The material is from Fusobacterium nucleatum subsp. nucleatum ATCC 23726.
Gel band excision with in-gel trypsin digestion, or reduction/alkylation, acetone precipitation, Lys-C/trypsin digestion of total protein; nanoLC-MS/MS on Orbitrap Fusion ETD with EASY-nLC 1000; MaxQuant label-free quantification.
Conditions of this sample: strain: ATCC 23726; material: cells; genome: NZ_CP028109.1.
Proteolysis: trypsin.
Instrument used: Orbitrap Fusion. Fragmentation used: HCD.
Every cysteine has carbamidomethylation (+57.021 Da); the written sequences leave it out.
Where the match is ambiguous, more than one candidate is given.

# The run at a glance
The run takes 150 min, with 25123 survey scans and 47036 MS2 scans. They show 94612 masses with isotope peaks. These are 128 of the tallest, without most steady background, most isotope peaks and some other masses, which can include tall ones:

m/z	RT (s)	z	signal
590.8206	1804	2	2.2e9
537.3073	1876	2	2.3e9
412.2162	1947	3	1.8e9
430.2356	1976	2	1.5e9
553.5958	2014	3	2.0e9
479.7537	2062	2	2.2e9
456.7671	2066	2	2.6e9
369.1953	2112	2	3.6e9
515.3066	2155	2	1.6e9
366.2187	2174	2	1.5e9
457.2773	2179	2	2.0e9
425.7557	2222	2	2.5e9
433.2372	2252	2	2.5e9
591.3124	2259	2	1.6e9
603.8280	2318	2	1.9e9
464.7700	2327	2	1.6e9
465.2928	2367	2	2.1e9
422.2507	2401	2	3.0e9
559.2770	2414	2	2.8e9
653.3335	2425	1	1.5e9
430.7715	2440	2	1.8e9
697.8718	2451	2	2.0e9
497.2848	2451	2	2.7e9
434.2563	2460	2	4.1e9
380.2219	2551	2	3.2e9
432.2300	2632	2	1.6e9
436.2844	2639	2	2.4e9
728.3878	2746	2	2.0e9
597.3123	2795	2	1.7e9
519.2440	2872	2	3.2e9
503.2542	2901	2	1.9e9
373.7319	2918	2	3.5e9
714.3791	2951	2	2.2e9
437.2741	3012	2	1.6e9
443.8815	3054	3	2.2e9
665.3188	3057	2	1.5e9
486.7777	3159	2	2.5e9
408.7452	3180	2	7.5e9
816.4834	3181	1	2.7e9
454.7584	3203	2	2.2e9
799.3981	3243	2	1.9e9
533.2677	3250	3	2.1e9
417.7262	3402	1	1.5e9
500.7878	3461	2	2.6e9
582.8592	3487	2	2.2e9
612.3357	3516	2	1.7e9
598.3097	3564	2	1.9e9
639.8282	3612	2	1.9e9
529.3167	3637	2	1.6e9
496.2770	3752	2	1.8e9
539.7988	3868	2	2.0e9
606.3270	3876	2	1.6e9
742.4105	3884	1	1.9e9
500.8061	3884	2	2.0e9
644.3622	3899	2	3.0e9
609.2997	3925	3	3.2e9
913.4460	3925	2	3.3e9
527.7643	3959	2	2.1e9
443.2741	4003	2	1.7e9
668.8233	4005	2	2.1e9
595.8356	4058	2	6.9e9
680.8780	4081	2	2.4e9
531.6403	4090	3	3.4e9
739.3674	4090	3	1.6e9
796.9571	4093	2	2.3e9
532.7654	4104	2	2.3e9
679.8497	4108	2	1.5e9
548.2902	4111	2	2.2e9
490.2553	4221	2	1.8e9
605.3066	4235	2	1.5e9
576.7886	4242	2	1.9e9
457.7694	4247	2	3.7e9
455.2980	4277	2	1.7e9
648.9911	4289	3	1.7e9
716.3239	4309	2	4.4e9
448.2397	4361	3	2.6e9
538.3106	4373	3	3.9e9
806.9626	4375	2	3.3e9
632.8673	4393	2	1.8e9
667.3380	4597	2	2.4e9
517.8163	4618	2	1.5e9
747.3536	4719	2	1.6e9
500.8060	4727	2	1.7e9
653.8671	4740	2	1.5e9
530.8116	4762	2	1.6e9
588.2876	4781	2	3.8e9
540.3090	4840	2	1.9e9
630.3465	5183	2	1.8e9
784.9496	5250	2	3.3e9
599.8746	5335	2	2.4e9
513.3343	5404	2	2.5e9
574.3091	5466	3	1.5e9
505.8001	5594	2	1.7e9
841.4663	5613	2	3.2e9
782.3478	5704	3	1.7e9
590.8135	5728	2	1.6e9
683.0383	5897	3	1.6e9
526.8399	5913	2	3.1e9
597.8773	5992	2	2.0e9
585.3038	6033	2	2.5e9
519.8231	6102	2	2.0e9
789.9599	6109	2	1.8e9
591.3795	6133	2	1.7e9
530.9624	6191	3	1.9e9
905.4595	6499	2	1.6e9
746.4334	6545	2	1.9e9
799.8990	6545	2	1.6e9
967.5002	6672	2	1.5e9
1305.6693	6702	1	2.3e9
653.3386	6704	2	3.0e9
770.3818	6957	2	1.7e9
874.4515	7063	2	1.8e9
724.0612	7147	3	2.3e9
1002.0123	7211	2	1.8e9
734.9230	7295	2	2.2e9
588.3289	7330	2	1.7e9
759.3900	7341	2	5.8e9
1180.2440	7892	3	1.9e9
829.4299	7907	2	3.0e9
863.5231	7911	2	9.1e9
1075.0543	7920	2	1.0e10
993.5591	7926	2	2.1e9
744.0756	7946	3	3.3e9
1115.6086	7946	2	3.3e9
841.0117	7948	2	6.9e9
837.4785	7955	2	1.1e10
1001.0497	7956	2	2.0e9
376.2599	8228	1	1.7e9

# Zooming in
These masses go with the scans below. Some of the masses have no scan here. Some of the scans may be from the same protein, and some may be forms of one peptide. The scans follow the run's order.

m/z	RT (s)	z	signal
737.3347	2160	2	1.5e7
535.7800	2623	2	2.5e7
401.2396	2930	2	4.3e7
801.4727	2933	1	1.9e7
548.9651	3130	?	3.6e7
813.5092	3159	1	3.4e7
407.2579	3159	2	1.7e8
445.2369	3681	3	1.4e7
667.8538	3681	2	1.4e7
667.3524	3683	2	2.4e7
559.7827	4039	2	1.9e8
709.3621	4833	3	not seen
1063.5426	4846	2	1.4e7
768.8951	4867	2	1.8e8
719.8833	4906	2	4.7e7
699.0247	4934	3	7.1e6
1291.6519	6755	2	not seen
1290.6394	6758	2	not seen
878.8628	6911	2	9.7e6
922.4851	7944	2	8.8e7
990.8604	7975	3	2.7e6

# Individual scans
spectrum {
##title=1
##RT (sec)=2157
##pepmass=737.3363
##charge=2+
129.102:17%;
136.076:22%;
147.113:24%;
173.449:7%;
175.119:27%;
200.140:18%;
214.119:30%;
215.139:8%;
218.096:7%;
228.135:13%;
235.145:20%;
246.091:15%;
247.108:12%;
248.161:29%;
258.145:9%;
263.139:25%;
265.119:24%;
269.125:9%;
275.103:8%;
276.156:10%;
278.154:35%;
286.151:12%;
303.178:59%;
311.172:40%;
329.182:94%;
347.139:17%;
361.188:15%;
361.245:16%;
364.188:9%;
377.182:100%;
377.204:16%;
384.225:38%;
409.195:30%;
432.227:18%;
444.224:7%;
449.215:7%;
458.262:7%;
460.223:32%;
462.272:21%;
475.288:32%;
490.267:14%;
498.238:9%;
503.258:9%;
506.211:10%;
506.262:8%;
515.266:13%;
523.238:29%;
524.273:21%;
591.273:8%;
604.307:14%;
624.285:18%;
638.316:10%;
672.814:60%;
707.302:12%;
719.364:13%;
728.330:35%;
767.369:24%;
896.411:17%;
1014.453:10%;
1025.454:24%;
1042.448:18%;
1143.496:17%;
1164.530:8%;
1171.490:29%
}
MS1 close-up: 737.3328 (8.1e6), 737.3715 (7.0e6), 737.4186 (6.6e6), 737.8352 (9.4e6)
Annotation:
136.076 → imm(Y)
175.119 → y1
265.119 → a2
275.103 → b2-H2O
286.151 → y2-NH3
303.178 → y2
449.215 → b3
503.258 → y4
604.307 → y5
672.814 → y10++
707.302 → b5
728.330 → precursor-H2O++
767.369 → y6
896.411 → y7
1014.453 → a8
1025.454 → y8
1042.448 → b8
1143.496 → a9
1164.530 → y9-NH3
1171.490 → b9
Candidate: EYREEYTAEQR
Posterior probability: 99%
Close rivals: none
Source protein: DUF4304 domain-containing protein (HMPREF0397_1691, D5REQ6)

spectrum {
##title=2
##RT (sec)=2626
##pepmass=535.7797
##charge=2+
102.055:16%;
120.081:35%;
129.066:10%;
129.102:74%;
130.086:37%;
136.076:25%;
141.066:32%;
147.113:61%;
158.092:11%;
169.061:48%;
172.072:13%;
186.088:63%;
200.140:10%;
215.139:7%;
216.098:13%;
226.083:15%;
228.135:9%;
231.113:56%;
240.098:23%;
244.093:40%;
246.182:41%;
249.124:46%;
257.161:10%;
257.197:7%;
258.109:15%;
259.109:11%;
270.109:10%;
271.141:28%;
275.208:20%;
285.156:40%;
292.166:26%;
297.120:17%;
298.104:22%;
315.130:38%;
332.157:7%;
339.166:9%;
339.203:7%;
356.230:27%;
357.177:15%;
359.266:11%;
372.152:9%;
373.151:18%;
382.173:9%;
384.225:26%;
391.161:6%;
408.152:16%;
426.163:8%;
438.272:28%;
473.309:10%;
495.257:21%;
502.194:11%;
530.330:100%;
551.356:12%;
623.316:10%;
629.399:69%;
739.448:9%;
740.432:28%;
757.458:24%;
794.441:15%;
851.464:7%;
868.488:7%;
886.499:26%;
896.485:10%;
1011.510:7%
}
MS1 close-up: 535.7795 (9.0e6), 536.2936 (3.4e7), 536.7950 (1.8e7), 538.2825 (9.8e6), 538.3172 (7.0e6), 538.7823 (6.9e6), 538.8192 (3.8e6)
Annotation:
102.055 → a1
120.081 → imm(F)
129.102 → y1-H2O
130.086 → y1-NH3
136.076 → imm(Y)
147.113 → y1
249.124 → a2
257.197 → y2-H2O
259.109 → b2-H2O
275.208 → y2
339.166 → int(NEI-H2O)
357.177 → int(NEI)
373.151 → b3-H2O
391.161 → b3
438.272 → y3
502.194 → b4-H2O
551.356 → y4
794.441 → y6
Candidate: EFNEIYKK
Posterior probability: 99%
Close rivals: none
Source protein: DUF4304 domain-containing protein (HMPREF0397_1691, D5REQ6)
Likely co-fragmented peptide: ANEQVGNIVK/2 at m/z 536.29, with b2 186.088, y2 246.182, b3 315.130, y3 359.266, y4 473.309, y5 530.330, y6 629.399, y7 757.458, y8 886.499

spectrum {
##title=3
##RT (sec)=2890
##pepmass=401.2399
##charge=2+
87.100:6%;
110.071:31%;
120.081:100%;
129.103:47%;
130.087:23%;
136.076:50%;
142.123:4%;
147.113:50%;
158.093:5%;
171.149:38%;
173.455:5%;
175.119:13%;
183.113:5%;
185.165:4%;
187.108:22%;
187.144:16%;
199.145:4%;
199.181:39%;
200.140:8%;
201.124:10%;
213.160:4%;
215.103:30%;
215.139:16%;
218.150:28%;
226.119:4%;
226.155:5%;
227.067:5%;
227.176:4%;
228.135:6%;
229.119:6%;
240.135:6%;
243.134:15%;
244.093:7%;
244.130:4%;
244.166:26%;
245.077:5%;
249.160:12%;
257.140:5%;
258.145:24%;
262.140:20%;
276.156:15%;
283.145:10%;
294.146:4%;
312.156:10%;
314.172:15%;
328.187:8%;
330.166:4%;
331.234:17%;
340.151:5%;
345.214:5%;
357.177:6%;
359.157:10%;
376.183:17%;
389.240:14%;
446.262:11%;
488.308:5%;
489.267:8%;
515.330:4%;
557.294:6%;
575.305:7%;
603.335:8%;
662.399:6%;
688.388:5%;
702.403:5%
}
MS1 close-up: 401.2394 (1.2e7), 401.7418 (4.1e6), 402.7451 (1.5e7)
Annotation:
129.103 → y1-H2O
130.087 → y1-NH3
147.113 → y1
171.149 → a2
199.145 → b2
258.145 → y2-H2O
276.156 → y2
314.172 → b3
328.187 → int(DVL)
389.240 → y3
488.308 → y4
603.335 → y5
702.403 → y6
Candidate: VVDVLEK
Posterior probability: 95%
Close rivals: none
Source protein: Flavodoxin-like domain-containing protein (HMPREF0397_1702, D5RER7)

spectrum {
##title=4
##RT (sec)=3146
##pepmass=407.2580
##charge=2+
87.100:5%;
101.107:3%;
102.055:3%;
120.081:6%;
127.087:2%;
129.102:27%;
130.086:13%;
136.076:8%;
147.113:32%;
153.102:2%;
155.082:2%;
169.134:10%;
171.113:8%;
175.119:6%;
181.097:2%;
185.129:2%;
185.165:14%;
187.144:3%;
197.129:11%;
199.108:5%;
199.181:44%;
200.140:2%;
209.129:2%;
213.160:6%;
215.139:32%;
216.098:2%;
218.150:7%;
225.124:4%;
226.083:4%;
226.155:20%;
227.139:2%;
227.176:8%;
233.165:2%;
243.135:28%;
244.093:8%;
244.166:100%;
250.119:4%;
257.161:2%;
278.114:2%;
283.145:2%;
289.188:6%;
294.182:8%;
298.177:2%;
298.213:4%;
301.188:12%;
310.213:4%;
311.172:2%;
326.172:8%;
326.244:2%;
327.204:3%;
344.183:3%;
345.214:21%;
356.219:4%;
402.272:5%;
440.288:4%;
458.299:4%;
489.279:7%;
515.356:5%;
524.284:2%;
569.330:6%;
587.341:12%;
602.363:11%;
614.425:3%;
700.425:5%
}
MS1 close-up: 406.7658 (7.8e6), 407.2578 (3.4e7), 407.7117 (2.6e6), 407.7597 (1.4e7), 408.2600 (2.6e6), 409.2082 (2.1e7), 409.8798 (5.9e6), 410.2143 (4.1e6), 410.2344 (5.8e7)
Annotation:
101.107 → imm(K)
102.055 → imm(E)
129.102 → y1-H2O
130.086 → y1-NH3
147.113 → y1
187.144 → int(IT-CO)
197.129 → int(IT-H2O)
199.181 → a2
215.139 → int(IT)
225.124 → int(IE-H2O)
226.155 → y2-H2O
227.139 → y2-NH3
227.176 → b2
243.135 → int(IE)
244.166 → y2
326.172 → int(EIT-H2O)
327.204 → y3-H2O
344.183 → int(EIT)
345.214 → y3
356.219 → b3
440.288 → y4-H2O
458.299 → y4
569.330 → y5-H2O
587.341 → y5
700.425 → y6
Candidate: IIEITPK
Posterior probability: 99%
Close rivals: none
Source protein: ABC transporter, ATP-binding protein (HMPREF0397_0640, D5RBQ5)
Likely co-fragmented peptide: TPVILAAK/2 at m/z 406.77, with b2 199.108, y2 218.150, y3 289.188, b3 298.177, y4 402.272, y5 515.356, y6 614.425

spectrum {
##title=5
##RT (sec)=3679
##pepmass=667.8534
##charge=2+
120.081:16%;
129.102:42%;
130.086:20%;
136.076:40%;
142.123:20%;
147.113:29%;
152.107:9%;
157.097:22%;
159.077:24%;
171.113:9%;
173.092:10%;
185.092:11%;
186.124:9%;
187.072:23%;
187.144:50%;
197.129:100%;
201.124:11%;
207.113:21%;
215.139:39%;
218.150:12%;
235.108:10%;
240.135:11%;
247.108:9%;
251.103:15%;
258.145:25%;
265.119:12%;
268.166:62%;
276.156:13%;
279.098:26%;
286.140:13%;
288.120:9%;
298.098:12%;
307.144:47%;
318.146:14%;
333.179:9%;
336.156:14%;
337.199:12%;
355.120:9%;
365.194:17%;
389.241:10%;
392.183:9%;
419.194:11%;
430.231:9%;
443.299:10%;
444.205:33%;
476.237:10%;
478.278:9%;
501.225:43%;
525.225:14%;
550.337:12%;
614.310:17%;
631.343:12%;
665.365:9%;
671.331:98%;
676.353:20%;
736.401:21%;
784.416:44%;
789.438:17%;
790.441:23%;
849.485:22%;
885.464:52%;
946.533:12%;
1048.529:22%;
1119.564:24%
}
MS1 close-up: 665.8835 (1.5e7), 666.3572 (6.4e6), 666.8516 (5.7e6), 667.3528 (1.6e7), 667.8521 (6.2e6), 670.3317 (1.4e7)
Annotation:
129.102 → y1-H2O
130.086 → y1-NH3
136.076 → imm(Y)
147.113 → y1
171.113 → int(IG)
173.092 → int(TA)
187.144 → a2
197.129 → b2-H2O
207.113 → int(AY-CO)
215.139 → b2
235.108 → int(AY)
247.108 → int(YT-H2O)
265.119 → int(YT)
268.166 → b3-H2O
298.098 → int(HC)
307.144 → y2
318.146 → int(TAY-H2O)
336.156 → int(TAY)
355.120 → int(GHC)
365.194 → int(GLGH)
444.205 → y3
501.225 → y4
614.310 → y5
671.331 → y6
784.416 → y7
885.464 → y8
1048.529 → y9
1119.564 → y10
Candidate: LTAYTIGLGHCK as its M+1 isotope
Posterior probability: 99%
Close rivals: none
Source protein: Flavodoxin-like domain-containing protein (HMPREF0397_1702, D5RER7)

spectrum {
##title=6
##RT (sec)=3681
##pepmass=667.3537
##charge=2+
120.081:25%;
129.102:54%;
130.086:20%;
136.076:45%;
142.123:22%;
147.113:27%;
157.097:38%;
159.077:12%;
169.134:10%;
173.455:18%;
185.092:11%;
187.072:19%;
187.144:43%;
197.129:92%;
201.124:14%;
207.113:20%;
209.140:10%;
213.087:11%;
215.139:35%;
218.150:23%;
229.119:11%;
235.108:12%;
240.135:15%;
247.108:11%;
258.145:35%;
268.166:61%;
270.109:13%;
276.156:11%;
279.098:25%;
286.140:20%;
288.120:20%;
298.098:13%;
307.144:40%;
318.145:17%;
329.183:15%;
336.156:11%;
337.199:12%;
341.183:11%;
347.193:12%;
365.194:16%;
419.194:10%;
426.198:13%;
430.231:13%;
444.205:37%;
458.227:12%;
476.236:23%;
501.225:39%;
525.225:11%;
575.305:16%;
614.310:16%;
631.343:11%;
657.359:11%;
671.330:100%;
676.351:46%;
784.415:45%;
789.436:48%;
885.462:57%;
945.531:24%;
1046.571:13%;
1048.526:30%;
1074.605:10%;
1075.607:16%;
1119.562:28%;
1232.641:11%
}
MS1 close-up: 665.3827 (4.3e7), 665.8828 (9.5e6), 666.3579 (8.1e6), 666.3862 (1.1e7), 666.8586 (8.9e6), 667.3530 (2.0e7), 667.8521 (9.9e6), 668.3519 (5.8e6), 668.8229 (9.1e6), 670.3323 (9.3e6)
Annotation:
129.102 → y1-H2O
130.086 → y1-NH3
136.076 → imm(Y)
147.113 → y1
187.144 → a2
197.129 → b2-H2O
207.113 → int(AY-CO)
215.139 → b2
235.108 → int(AY)
268.166 → b3-H2O
298.098 → int(HC)
307.144 → y2
318.145 → int(TAY-H2O)
336.156 → int(TAY)
365.194 → int(GLGH)
444.205 → y3
501.225 → y4
614.310 → y5
671.330 → y6
784.415 → y7
885.462 → y8
1048.526 → y9
1119.562 → y10
Candidate: LTAYTIGLGHCK
Posterior probability: 99%
Close rivals: none
Source protein: Flavodoxin-like domain-containing protein (HMPREF0397_1702, D5RER7)
Likely co-fragmented peptide: VGETGVITVEEAK/2 at m/z 666.36, with b2 157.097, y2 218.150, b3 286.140, y3 347.193, y4 476.236, y5 575.305, y6 676.351, y7 789.436, y9 945.531, y10 1046.571, y12 1232.641

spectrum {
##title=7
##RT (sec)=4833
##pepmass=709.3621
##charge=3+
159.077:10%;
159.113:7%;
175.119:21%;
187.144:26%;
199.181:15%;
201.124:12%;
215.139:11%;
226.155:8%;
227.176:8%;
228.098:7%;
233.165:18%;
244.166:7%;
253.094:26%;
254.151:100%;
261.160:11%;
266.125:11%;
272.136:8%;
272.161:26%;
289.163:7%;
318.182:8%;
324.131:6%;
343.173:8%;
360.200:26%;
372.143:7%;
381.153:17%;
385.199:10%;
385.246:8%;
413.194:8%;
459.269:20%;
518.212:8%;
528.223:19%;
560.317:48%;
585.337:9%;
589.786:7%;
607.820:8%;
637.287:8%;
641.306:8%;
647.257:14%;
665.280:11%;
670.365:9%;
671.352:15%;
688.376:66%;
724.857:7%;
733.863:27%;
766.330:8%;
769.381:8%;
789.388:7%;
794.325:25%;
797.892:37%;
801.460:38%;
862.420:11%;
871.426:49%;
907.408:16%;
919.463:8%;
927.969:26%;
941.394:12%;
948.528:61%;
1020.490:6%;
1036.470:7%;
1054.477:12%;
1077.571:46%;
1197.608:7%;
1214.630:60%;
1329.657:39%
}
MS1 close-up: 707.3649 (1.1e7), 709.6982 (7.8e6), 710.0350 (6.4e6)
Annotation:
159.077 → b2
175.119 → y1
187.144 → int(TI-CO)
199.181 → int(IL-CO)
201.124 → int(TV)
215.139 → int(TI)
227.176 → int(IL)
233.165 → int(LF-CO)
244.166 → a3
253.094 → int(HD)
254.151 → b3-H2O
261.160 → int(LF)
266.125 → int(GAH)
272.136 → y2-NH3
272.161 → b3
289.163 → y2
318.182 → int(LFG)
324.131 → int(AHD)
343.173 → y3-NH3
360.200 → y3
381.153 → int(GAHD)
385.246 → b4
413.194 → int(FGAH)
459.269 → y4
560.317 → y5
589.786 → b11++
607.820 → y10++
670.365 → y6-H2O
671.352 → y6-NH3
688.376 → y6
724.857 → y12-H2O++
733.863 → y12++
769.381 → y13++
797.892 → y14++
801.460 → y7
862.420 → y15-H2O++
871.426 → y15++
919.463 → b17++
927.969 → y16++
948.528 → y8
1077.571 → y9
1197.608 → y10-NH3
1214.630 → y10
1329.657 → y11
Candidate: GTILFGAHDHEFIQTVANR
Posterior probability: 99%
Close rivals: none
Source protein: ABC transporter, ATP-binding protein (HMPREF0397_0640, D5RBQ5)

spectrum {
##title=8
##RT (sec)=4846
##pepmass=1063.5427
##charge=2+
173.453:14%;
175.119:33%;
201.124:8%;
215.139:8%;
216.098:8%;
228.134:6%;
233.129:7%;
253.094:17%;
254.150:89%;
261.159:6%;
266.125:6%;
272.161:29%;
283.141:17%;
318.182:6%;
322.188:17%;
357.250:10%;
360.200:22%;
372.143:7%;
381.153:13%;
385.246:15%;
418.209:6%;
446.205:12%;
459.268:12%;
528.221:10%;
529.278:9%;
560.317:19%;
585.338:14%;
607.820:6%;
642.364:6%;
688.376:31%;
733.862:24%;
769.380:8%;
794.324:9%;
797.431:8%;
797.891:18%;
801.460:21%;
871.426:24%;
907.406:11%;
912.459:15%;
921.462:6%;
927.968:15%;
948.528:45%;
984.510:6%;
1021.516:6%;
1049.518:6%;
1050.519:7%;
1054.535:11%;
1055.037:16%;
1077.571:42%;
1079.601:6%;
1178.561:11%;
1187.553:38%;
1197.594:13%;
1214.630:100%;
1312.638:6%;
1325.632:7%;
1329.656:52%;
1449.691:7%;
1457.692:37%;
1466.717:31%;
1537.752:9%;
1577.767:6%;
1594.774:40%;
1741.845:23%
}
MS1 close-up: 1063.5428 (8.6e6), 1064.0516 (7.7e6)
Same neutral mass as scan 7, in a different charge state and at about the same time. Recurring here: that scan's y10, y10++, y11, y12++, y13++, y14++, y15++ and y16++.
Annotation:
175.119 → y1
201.124 → int(TV)
215.139 → int(TI)
253.094 → int(HD)
254.150 → b3-H2O
261.159 → int(LF)
266.125 → int(GAH)
272.161 → b3
318.182 → int(LFG)
357.250 → a4
360.200 → y3
381.153 → int(GAHD)
385.246 → b4
459.268 → y4
560.317 → y5
607.820 → y10++
642.364 → b7-H2O
688.376 → y6
733.862 → y12++
769.380 → y13++
797.431 → b8
797.891 → y14++
801.460 → y7
871.426 → y15++
912.459 → b9
927.968 → y16++
948.528 → y8
984.510 → y17++
1049.518 → b10
1050.519 → b10 M+1
1054.535 → precursor-H2O++
1055.037 → precursor-NH3++
1077.571 → y9
1178.561 → b11
1197.594 → y10-NH3
1214.630 → y10
1312.638 → y11-NH3
1325.632 → b12
1329.656 → y11
1449.691 → y12-NH3
1466.717 → y12
1537.752 → y13
1594.774 → y14
1741.845 → y15
Candidate: GTILFGAHDHEFIQTVANR
Posterior probability: 99%
Close rivals: none
Source protein: ABC transporter, ATP-binding protein (HMPREF0397_0640, D5RBQ5)

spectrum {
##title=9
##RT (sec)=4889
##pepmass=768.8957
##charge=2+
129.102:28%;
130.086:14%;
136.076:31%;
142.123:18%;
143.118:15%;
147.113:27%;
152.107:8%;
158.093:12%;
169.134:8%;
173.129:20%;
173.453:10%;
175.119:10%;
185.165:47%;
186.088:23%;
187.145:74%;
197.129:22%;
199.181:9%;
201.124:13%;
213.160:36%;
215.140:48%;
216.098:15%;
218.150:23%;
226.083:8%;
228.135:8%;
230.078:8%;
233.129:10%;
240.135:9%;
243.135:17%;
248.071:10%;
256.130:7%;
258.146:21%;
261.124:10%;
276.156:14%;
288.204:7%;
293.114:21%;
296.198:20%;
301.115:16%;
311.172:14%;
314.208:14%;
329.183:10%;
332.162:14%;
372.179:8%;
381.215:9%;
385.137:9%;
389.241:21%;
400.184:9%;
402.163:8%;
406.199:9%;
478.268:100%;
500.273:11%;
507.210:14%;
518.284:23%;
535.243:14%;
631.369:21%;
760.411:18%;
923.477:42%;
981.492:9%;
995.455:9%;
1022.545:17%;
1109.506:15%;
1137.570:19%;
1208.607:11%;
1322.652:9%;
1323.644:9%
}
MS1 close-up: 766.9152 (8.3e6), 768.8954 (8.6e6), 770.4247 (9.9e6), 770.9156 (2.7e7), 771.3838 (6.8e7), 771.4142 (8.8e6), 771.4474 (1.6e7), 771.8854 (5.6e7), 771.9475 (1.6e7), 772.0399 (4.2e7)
Annotation:
129.102 → y1-H2O
130.086 → y1-NH3
136.076 → imm(Y)
147.113 → y1
158.093 → int(NA-CO)
186.088 → int(NA)
187.145 → a2
197.129 → b2-H2O
215.140 → b2
216.098 → int(TN)
243.135 → int(EI)
258.146 → y2-H2O
276.156 → y2
293.114 → int(YE)
301.115 → int(NAD)
311.172 → b3-H2O
329.183 → b3
372.179 → int(EIE)
389.241 → y3
400.184 → int(NADV)
402.163 → int(TNAD)
406.199 → int(YEI)
500.273 → y4-H2O
507.210 → int(DVYE)
518.284 → y4
535.243 → int(YEIE)
631.369 → y5
760.411 → y6
923.477 → y7
1022.545 → y8
1137.570 → y9
1208.607 → y10
1322.652 → y11
1323.644 → y11 M+1
Candidate: LTNADVYEIELEK
Posterior probability: 99%
Close rivals: none
Source protein: Flavodoxin-like domain-containing protein (HMPREF0397_1702, D5RER7)

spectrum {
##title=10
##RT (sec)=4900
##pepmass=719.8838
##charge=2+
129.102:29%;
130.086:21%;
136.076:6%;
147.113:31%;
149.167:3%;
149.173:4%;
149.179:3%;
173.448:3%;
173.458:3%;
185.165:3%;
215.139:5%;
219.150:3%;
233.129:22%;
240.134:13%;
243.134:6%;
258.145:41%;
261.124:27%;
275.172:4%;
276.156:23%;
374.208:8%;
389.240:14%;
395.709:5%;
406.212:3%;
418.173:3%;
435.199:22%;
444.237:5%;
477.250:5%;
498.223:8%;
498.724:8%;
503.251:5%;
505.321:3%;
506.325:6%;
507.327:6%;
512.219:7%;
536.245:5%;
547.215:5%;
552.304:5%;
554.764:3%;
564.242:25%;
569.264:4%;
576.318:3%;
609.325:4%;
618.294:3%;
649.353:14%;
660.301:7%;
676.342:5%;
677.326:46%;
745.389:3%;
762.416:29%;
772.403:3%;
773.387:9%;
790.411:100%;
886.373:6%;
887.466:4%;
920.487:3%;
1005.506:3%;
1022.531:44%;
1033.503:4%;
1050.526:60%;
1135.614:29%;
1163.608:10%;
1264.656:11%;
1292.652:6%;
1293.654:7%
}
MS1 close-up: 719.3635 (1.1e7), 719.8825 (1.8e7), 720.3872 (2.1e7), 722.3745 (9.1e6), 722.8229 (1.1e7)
Annotation:
129.102 → y1-H2O
130.086 → y1-NH3
136.076 → imm(Y)
147.113 → y1
215.139 → int(EI-CO)
233.129 → int(PY-CO)
243.134 → int(EI)
258.145 → y2-H2O
261.124 → int(PY)
276.156 → y2
374.208 → int(LPY)
389.240 → y3
395.709 → b6++
418.173 → b3-NH3
435.199 → b3
444.237 → b7++
503.251 → int(PYIE)
536.245 → a4
547.215 → b4-NH3
552.304 → y4
564.242 → b4
649.353 → y5
660.301 → b5-NH3
677.326 → b5
762.416 → a6
772.403 → b6-H2O
773.387 → b6-NH3
790.411 → b6
887.466 → b7
1022.531 → a8
1033.503 → b8-NH3
1050.526 → b8
1135.614 → a9
1163.608 → b9
1264.656 → y10-H2O
1292.652 → b10
1293.654 → b10 M+1
Candidate: RYDEILPYIEK
Posterior probability: 99%
Close rivals: none
Source protein: DUF4304 domain-containing protein (HMPREF0397_1691, D5REQ6)
Likely co-fragmented peptide: SGLSDHTMGHLVATTAVAMGAK/3 at m/z 719.03, with y3 275.172, y4 406.212, y5 477.250, y6 576.318, b9 886.373, y10 920.487

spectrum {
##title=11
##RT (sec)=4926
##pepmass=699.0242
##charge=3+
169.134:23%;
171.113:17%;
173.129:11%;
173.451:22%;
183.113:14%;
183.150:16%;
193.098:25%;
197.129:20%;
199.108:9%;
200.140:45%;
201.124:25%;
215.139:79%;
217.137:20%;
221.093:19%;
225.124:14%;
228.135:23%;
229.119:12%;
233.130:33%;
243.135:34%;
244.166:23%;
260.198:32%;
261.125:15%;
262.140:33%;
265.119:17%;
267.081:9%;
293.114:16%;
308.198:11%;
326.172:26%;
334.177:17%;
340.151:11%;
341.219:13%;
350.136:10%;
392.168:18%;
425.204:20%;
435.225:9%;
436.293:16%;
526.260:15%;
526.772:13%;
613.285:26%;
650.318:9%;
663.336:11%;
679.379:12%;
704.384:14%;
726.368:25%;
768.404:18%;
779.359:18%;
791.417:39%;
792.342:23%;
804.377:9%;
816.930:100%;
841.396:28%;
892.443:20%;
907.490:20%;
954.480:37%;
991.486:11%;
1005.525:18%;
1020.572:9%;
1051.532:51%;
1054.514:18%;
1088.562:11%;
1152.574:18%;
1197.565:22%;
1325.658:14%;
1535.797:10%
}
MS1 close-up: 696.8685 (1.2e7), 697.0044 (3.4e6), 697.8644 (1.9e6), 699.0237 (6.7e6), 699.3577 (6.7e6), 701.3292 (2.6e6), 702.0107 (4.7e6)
Annotation:
171.113 → b2
262.140 → y2
308.198 → int(PPI)
334.177 → b3
350.136 → int(GYE)
425.204 → y3
436.293 → int(PPIK)
613.285 → y5
663.336 → y11++
679.379 → int(PPIKNE)
726.368 → y6
768.404 → y13++
816.930 → y14++
841.396 → y7
954.480 → y8
991.486 → y17++
1197.565 → y10
1325.658 → y11
1535.797 → y13
Candidate: IGYEPPIKNEIDLSTYDK
Posterior probability: 99%
Close rivals: none
Source protein: Flavodoxin-like domain-containing protein (HMPREF0397_1702, D5RER7)
Likely co-fragmented peptide: EITPYSSLEDIK/2 at m/z 697.86, with b2 243.135, y2 260.198, y6 704.384, y7 791.417, y9 1051.532, y10 1152.574

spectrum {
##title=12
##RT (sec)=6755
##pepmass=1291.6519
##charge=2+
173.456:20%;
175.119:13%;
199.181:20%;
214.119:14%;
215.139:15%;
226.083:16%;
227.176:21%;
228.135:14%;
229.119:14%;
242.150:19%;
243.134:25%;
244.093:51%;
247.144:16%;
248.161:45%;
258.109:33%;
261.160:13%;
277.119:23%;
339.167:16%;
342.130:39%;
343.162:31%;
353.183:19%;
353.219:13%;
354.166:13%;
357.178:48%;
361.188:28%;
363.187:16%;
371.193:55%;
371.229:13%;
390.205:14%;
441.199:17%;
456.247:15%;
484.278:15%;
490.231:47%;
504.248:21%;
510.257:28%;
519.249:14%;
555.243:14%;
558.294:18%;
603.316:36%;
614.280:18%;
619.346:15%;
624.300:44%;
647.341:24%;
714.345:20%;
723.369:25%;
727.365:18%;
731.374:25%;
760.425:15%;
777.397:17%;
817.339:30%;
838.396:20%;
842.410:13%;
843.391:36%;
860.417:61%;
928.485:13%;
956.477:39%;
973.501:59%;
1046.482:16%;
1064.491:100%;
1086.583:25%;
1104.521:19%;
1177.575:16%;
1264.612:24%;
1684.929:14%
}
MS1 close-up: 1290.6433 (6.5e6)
Annotation:
248.161 → y2
339.167 → int(EIN-H2O)
342.130 → int(PED)
343.162 → int(IND)
353.219 → b3-H2O
357.178 → int(EIN)
361.188 → int(VNF)
363.187 → y3
371.229 → b3
390.205 → int(LEF)
441.199 → int(PEDV)
504.248 → int(FEIN)
510.257 → y4
519.249 → int(LEFE)
555.243 → int(PEDVN)
619.346 → a5
624.300 → y5
647.341 → b5
723.369 → y6
760.425 → b6
838.396 → y7
1046.482 → y9-H2O
1064.491 → y9
1104.521 → b9
1177.575 → y10
1264.612 → y11
Candidate: KLEFEINDDVLSLPEDVNFDTK as its M+2 isotope
Posterior probability: 99%
Close rivals: none
Source protein: Sigma-70 region 2 (HMPREF0397_0563, D5RBH8)

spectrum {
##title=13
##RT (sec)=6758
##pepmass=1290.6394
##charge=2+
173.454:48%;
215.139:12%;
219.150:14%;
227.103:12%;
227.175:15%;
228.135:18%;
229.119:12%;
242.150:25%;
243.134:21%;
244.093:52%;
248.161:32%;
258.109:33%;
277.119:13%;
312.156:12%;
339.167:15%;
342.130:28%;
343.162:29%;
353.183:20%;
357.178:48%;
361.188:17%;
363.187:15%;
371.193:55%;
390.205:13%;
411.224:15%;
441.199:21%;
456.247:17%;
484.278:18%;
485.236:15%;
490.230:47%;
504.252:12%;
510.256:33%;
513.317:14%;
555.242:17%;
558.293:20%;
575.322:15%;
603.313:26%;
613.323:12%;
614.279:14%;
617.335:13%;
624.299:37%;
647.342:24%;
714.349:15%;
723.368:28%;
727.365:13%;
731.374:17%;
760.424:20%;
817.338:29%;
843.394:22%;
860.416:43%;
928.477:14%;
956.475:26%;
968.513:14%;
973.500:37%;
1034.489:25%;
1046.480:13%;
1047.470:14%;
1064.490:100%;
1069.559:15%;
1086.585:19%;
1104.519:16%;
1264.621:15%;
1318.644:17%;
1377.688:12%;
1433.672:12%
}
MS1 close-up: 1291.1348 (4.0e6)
Annotation:
248.161 → y2
339.167 → int(EIN-H2O)
342.130 → int(PED)
343.162 → int(IND)
357.178 → int(EIN)
361.188 → int(VNF)
363.187 → y3
390.205 → int(LEF)
441.199 → int(PEDV)
510.256 → y4
555.242 → int(PEDVN)
624.299 → y5
647.342 → b5
723.368 → y6
760.424 → b6
1046.480 → y9-H2O
1047.470 → y9-NH3
1064.490 → y9
1104.519 → b9
1377.688 → y12
Candidate: KLEFEINDDVLSLPEDVNFDTK
Posterior probability: 99%
Close rivals: none
Source protein: Sigma-70 region 2 (HMPREF0397_0563, D5RBH8)

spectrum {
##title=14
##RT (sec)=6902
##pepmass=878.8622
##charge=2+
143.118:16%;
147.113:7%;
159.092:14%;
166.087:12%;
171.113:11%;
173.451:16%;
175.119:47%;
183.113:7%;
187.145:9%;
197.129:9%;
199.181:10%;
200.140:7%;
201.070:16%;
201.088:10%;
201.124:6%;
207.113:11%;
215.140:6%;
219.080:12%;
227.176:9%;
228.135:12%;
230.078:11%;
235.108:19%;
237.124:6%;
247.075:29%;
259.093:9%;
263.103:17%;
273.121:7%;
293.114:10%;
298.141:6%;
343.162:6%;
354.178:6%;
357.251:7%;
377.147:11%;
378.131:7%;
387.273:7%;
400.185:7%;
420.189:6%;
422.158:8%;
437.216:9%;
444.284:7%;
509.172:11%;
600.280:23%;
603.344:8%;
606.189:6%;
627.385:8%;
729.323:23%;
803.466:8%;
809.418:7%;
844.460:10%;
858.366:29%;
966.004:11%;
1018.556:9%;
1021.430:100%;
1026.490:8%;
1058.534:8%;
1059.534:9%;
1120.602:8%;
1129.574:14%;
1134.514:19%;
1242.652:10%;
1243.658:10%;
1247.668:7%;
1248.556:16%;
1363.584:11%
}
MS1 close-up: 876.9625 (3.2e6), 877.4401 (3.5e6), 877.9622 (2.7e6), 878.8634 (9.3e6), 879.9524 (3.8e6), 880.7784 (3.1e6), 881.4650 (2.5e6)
Annotation:
175.119 → y1
200.140 → int(NI-CO)
219.080 → a2
228.135 → int(NI)
230.078 → int(DN)
235.108 → int(DF-CO)
247.075 → b2
259.093 → int(EE)
263.103 → int(DF)
273.121 → y2-NH3
293.114 → int(YE)
343.162 → int(DNI)
377.147 → int(FDN)
378.131 → int(DFD)
420.189 → y3-NH3
422.158 → int(YEE)
437.216 → y3
509.172 → b4
600.280 → y4
606.189 → b5-NH3
729.323 → y5
858.366 → y6
1021.430 → y7
1134.514 → y8
1248.556 → y9
1363.584 → y10
Candidate: MDFDNIYEEYFDR
Posterior probability: 99%
Close rivals: none
Source protein: Sigma-70 region 2 (HMPREF0397_0563, D5RBH8)

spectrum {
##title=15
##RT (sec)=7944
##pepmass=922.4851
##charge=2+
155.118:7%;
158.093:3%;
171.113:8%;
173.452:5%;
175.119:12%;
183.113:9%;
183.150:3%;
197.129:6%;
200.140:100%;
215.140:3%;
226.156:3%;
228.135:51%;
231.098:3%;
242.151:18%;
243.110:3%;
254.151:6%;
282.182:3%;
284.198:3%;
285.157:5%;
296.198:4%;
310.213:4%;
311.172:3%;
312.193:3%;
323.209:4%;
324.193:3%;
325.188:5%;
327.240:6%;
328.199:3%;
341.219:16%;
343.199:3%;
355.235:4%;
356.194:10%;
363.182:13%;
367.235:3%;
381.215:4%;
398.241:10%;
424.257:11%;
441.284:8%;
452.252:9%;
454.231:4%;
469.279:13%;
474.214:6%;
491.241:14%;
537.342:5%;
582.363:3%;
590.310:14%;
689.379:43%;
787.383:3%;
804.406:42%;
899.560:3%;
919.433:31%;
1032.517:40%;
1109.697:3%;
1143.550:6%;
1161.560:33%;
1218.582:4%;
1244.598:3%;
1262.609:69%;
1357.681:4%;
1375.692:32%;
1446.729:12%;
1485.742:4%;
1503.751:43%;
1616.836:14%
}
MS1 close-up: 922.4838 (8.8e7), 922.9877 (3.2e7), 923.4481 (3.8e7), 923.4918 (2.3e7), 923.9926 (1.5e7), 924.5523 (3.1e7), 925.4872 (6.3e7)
Annotation:
158.093 → y1-NH3
171.113 → int(LG)
175.119 → y1
197.129 → int(LT-H2O)
200.140 → a2
215.140 → int(LT)
228.135 → b2
231.098 → int(TE)
242.151 → int(LGA)
284.198 → int(ILG)
285.157 → int(VQG)
323.209 → b3-H2O
324.193 → b3-NH3
341.219 → b3
343.199 → int(GALT)
355.235 → int(ILGA)
363.182 → y3
381.215 → b4-NH3
398.241 → b4
441.284 → a5
452.252 → b5-NH3
469.279 → b5
474.214 → y4-NH3
491.241 → y4
582.363 → b6
590.310 → y5
689.379 → y6
787.383 → y7-NH3
804.406 → y7
919.433 → y8
1032.517 → y9
1143.550 → y10-H2O
1161.560 → y10
1244.598 → y11-H2O
1262.609 → y11
1357.681 → y12-H2O
1375.692 → y12
1446.729 → y13
1485.742 → y14-H2O
1503.751 → y14
1616.836 → y15
Candidate: NILGALTELDDVVQGMR
Posterior probability: 99%
Close rivals: none
Source protein: ABC transporter, ATP-binding protein (HMPREF0397_1694, D5REQ9)

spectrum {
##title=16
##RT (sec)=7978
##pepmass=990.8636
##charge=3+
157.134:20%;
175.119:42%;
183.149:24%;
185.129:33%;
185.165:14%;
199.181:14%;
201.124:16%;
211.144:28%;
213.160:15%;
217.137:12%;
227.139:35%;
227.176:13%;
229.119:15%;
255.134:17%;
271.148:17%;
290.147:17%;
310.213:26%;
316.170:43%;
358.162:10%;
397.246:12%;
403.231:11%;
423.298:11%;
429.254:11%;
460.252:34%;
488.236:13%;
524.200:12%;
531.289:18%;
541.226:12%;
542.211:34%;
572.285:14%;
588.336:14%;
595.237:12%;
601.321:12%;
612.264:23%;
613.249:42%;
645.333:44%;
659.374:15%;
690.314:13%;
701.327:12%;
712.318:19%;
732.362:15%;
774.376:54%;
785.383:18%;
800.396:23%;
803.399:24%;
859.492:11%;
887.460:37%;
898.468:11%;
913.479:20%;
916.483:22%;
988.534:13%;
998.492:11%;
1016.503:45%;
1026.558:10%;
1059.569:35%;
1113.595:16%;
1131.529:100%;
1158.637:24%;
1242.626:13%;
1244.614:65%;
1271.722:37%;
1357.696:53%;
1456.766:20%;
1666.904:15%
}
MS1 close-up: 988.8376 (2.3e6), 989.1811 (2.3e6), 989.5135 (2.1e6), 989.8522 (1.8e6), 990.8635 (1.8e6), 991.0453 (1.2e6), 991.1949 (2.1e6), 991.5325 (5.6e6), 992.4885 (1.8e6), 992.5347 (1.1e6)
Annotation:
157.134 → a2
175.119 → y1
183.149 → int(PI-CO)
185.129 → b2
185.165 → int(IV-CO)
199.181 → int(IL-CO)
201.124 → int(IS)
211.144 → int(PI)
213.160 → int(IV)
227.176 → int(IL)
229.119 → int(ID)
290.147 → y2
310.213 → int(PIV)
316.170 → b3
358.162 → int(IDE)
397.246 → int(SPIV)
403.231 → y3
423.298 → int(PIVL)
429.254 → b4
460.252 → y4
531.289 → y5
645.333 → y6
732.362 → b7
774.376 → y7
785.383 → b8-H2O
803.399 → b8
887.460 → y8
898.468 → b9-H2O
916.483 → b9
998.492 → y9-H2O
1016.503 → y9
1131.529 → y10
1244.614 → y11
1357.696 → y12
1456.766 → y13
1666.904 → y15
Candidate: ALMISDTAILSTSPIVLIDEIENAGIDR
Posterior probability: 99%
Close rivals: none
Source protein: ABC transporter, ATP-binding protein (HMPREF0397_1694, D5REQ9)

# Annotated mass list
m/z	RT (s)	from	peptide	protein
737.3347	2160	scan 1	EYREEYTAEQR	DUF4304 domain-containing protein (D5REQ6)
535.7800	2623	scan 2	EFNEIYKK	DUF4304 domain-containing protein (D5REQ6)
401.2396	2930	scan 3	VVDVLEK	Flavodoxin-like domain-containing protein (D5RER7)
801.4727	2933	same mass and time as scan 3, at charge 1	VVDVLEK	Flavodoxin-like domain-containing protein (D5RER7)
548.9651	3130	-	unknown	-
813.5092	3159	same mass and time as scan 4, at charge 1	IIEITPK	ABC transporter, ATP-binding protein (D5RBQ5)
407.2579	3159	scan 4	IIEITPK	ABC transporter, ATP-binding protein (D5RBQ5)
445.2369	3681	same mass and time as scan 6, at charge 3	LTAYTIGLGHCK	Flavodoxin-like domain-containing protein (D5RER7)
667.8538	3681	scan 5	LTAYTIGLGHCK as its M+1 isotope	Flavodoxin-like domain-containing protein (D5RER7)
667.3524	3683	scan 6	LTAYTIGLGHCK	Flavodoxin-like domain-containing protein (D5RER7)
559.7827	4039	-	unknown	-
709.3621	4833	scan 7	GTILFGAHDHEFIQTVANR	ABC transporter, ATP-binding protein (D5RBQ5)
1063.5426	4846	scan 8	GTILFGAHDHEFIQTVANR	ABC transporter, ATP-binding protein (D5RBQ5)
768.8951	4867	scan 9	LTNADVYEIELEK	Flavodoxin-like domain-containing protein (D5RER7)
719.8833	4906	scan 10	RYDEILPYIEK	DUF4304 domain-containing protein (D5REQ6)
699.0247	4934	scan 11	IGYEPPIKNEIDLSTYDK	Flavodoxin-like domain-containing protein (D5RER7)
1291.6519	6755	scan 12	KLEFEINDDVLSLPEDVNFDTK as its M+2 isotope	Sigma-70 region 2 (D5RBH8)
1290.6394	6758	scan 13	KLEFEINDDVLSLPEDVNFDTK	Sigma-70 region 2 (D5RBH8)
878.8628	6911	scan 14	MDFDNIYEEYFDR	Sigma-70 region 2 (D5RBH8)
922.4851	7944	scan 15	NILGALTELDDVVQGMR	ABC transporter, ATP-binding protein (D5REQ9)
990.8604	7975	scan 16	ALMISDTAILSTSPIVLIDEIENAGIDR	ABC transporter, ATP-binding protein (D5REQ9)

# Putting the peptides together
- Scans 1, 2 and 10: 3 peptides of DUF4304 domain-containing protein (HMPREF0397_1691, D5REQ6). These scans cover residues 8-15, 161-171 and 175-185 of its 235 residues.
- Scans 3, 5, 6, 9 and 11: 4 peptides of Flavodoxin-like domain-containing protein (HMPREF0397_1702, D5RER7). These scans cover residues 18-37 and 42-71 of its 155 residues.
- Scans 4, 7 and 8: 2 peptides of ABC transporter, ATP-binding protein (HMPREF0397_0640, D5RBQ5). These scans cover residues 487-512 of its 539 residues.
- Scans 12, 13 and 14: 2 peptides of Sigma-70 region 2 (HMPREF0397_0563, D5RBH8). These scans cover residues 1-13 and 72-93 of its 149 residues.
- Scans 15 and 16: 2 peptides of ABC transporter, ATP-binding protein (HMPREF0397_1694, D5REQ9). These scans cover residues 172-199 and 249-265 of its 283 residues.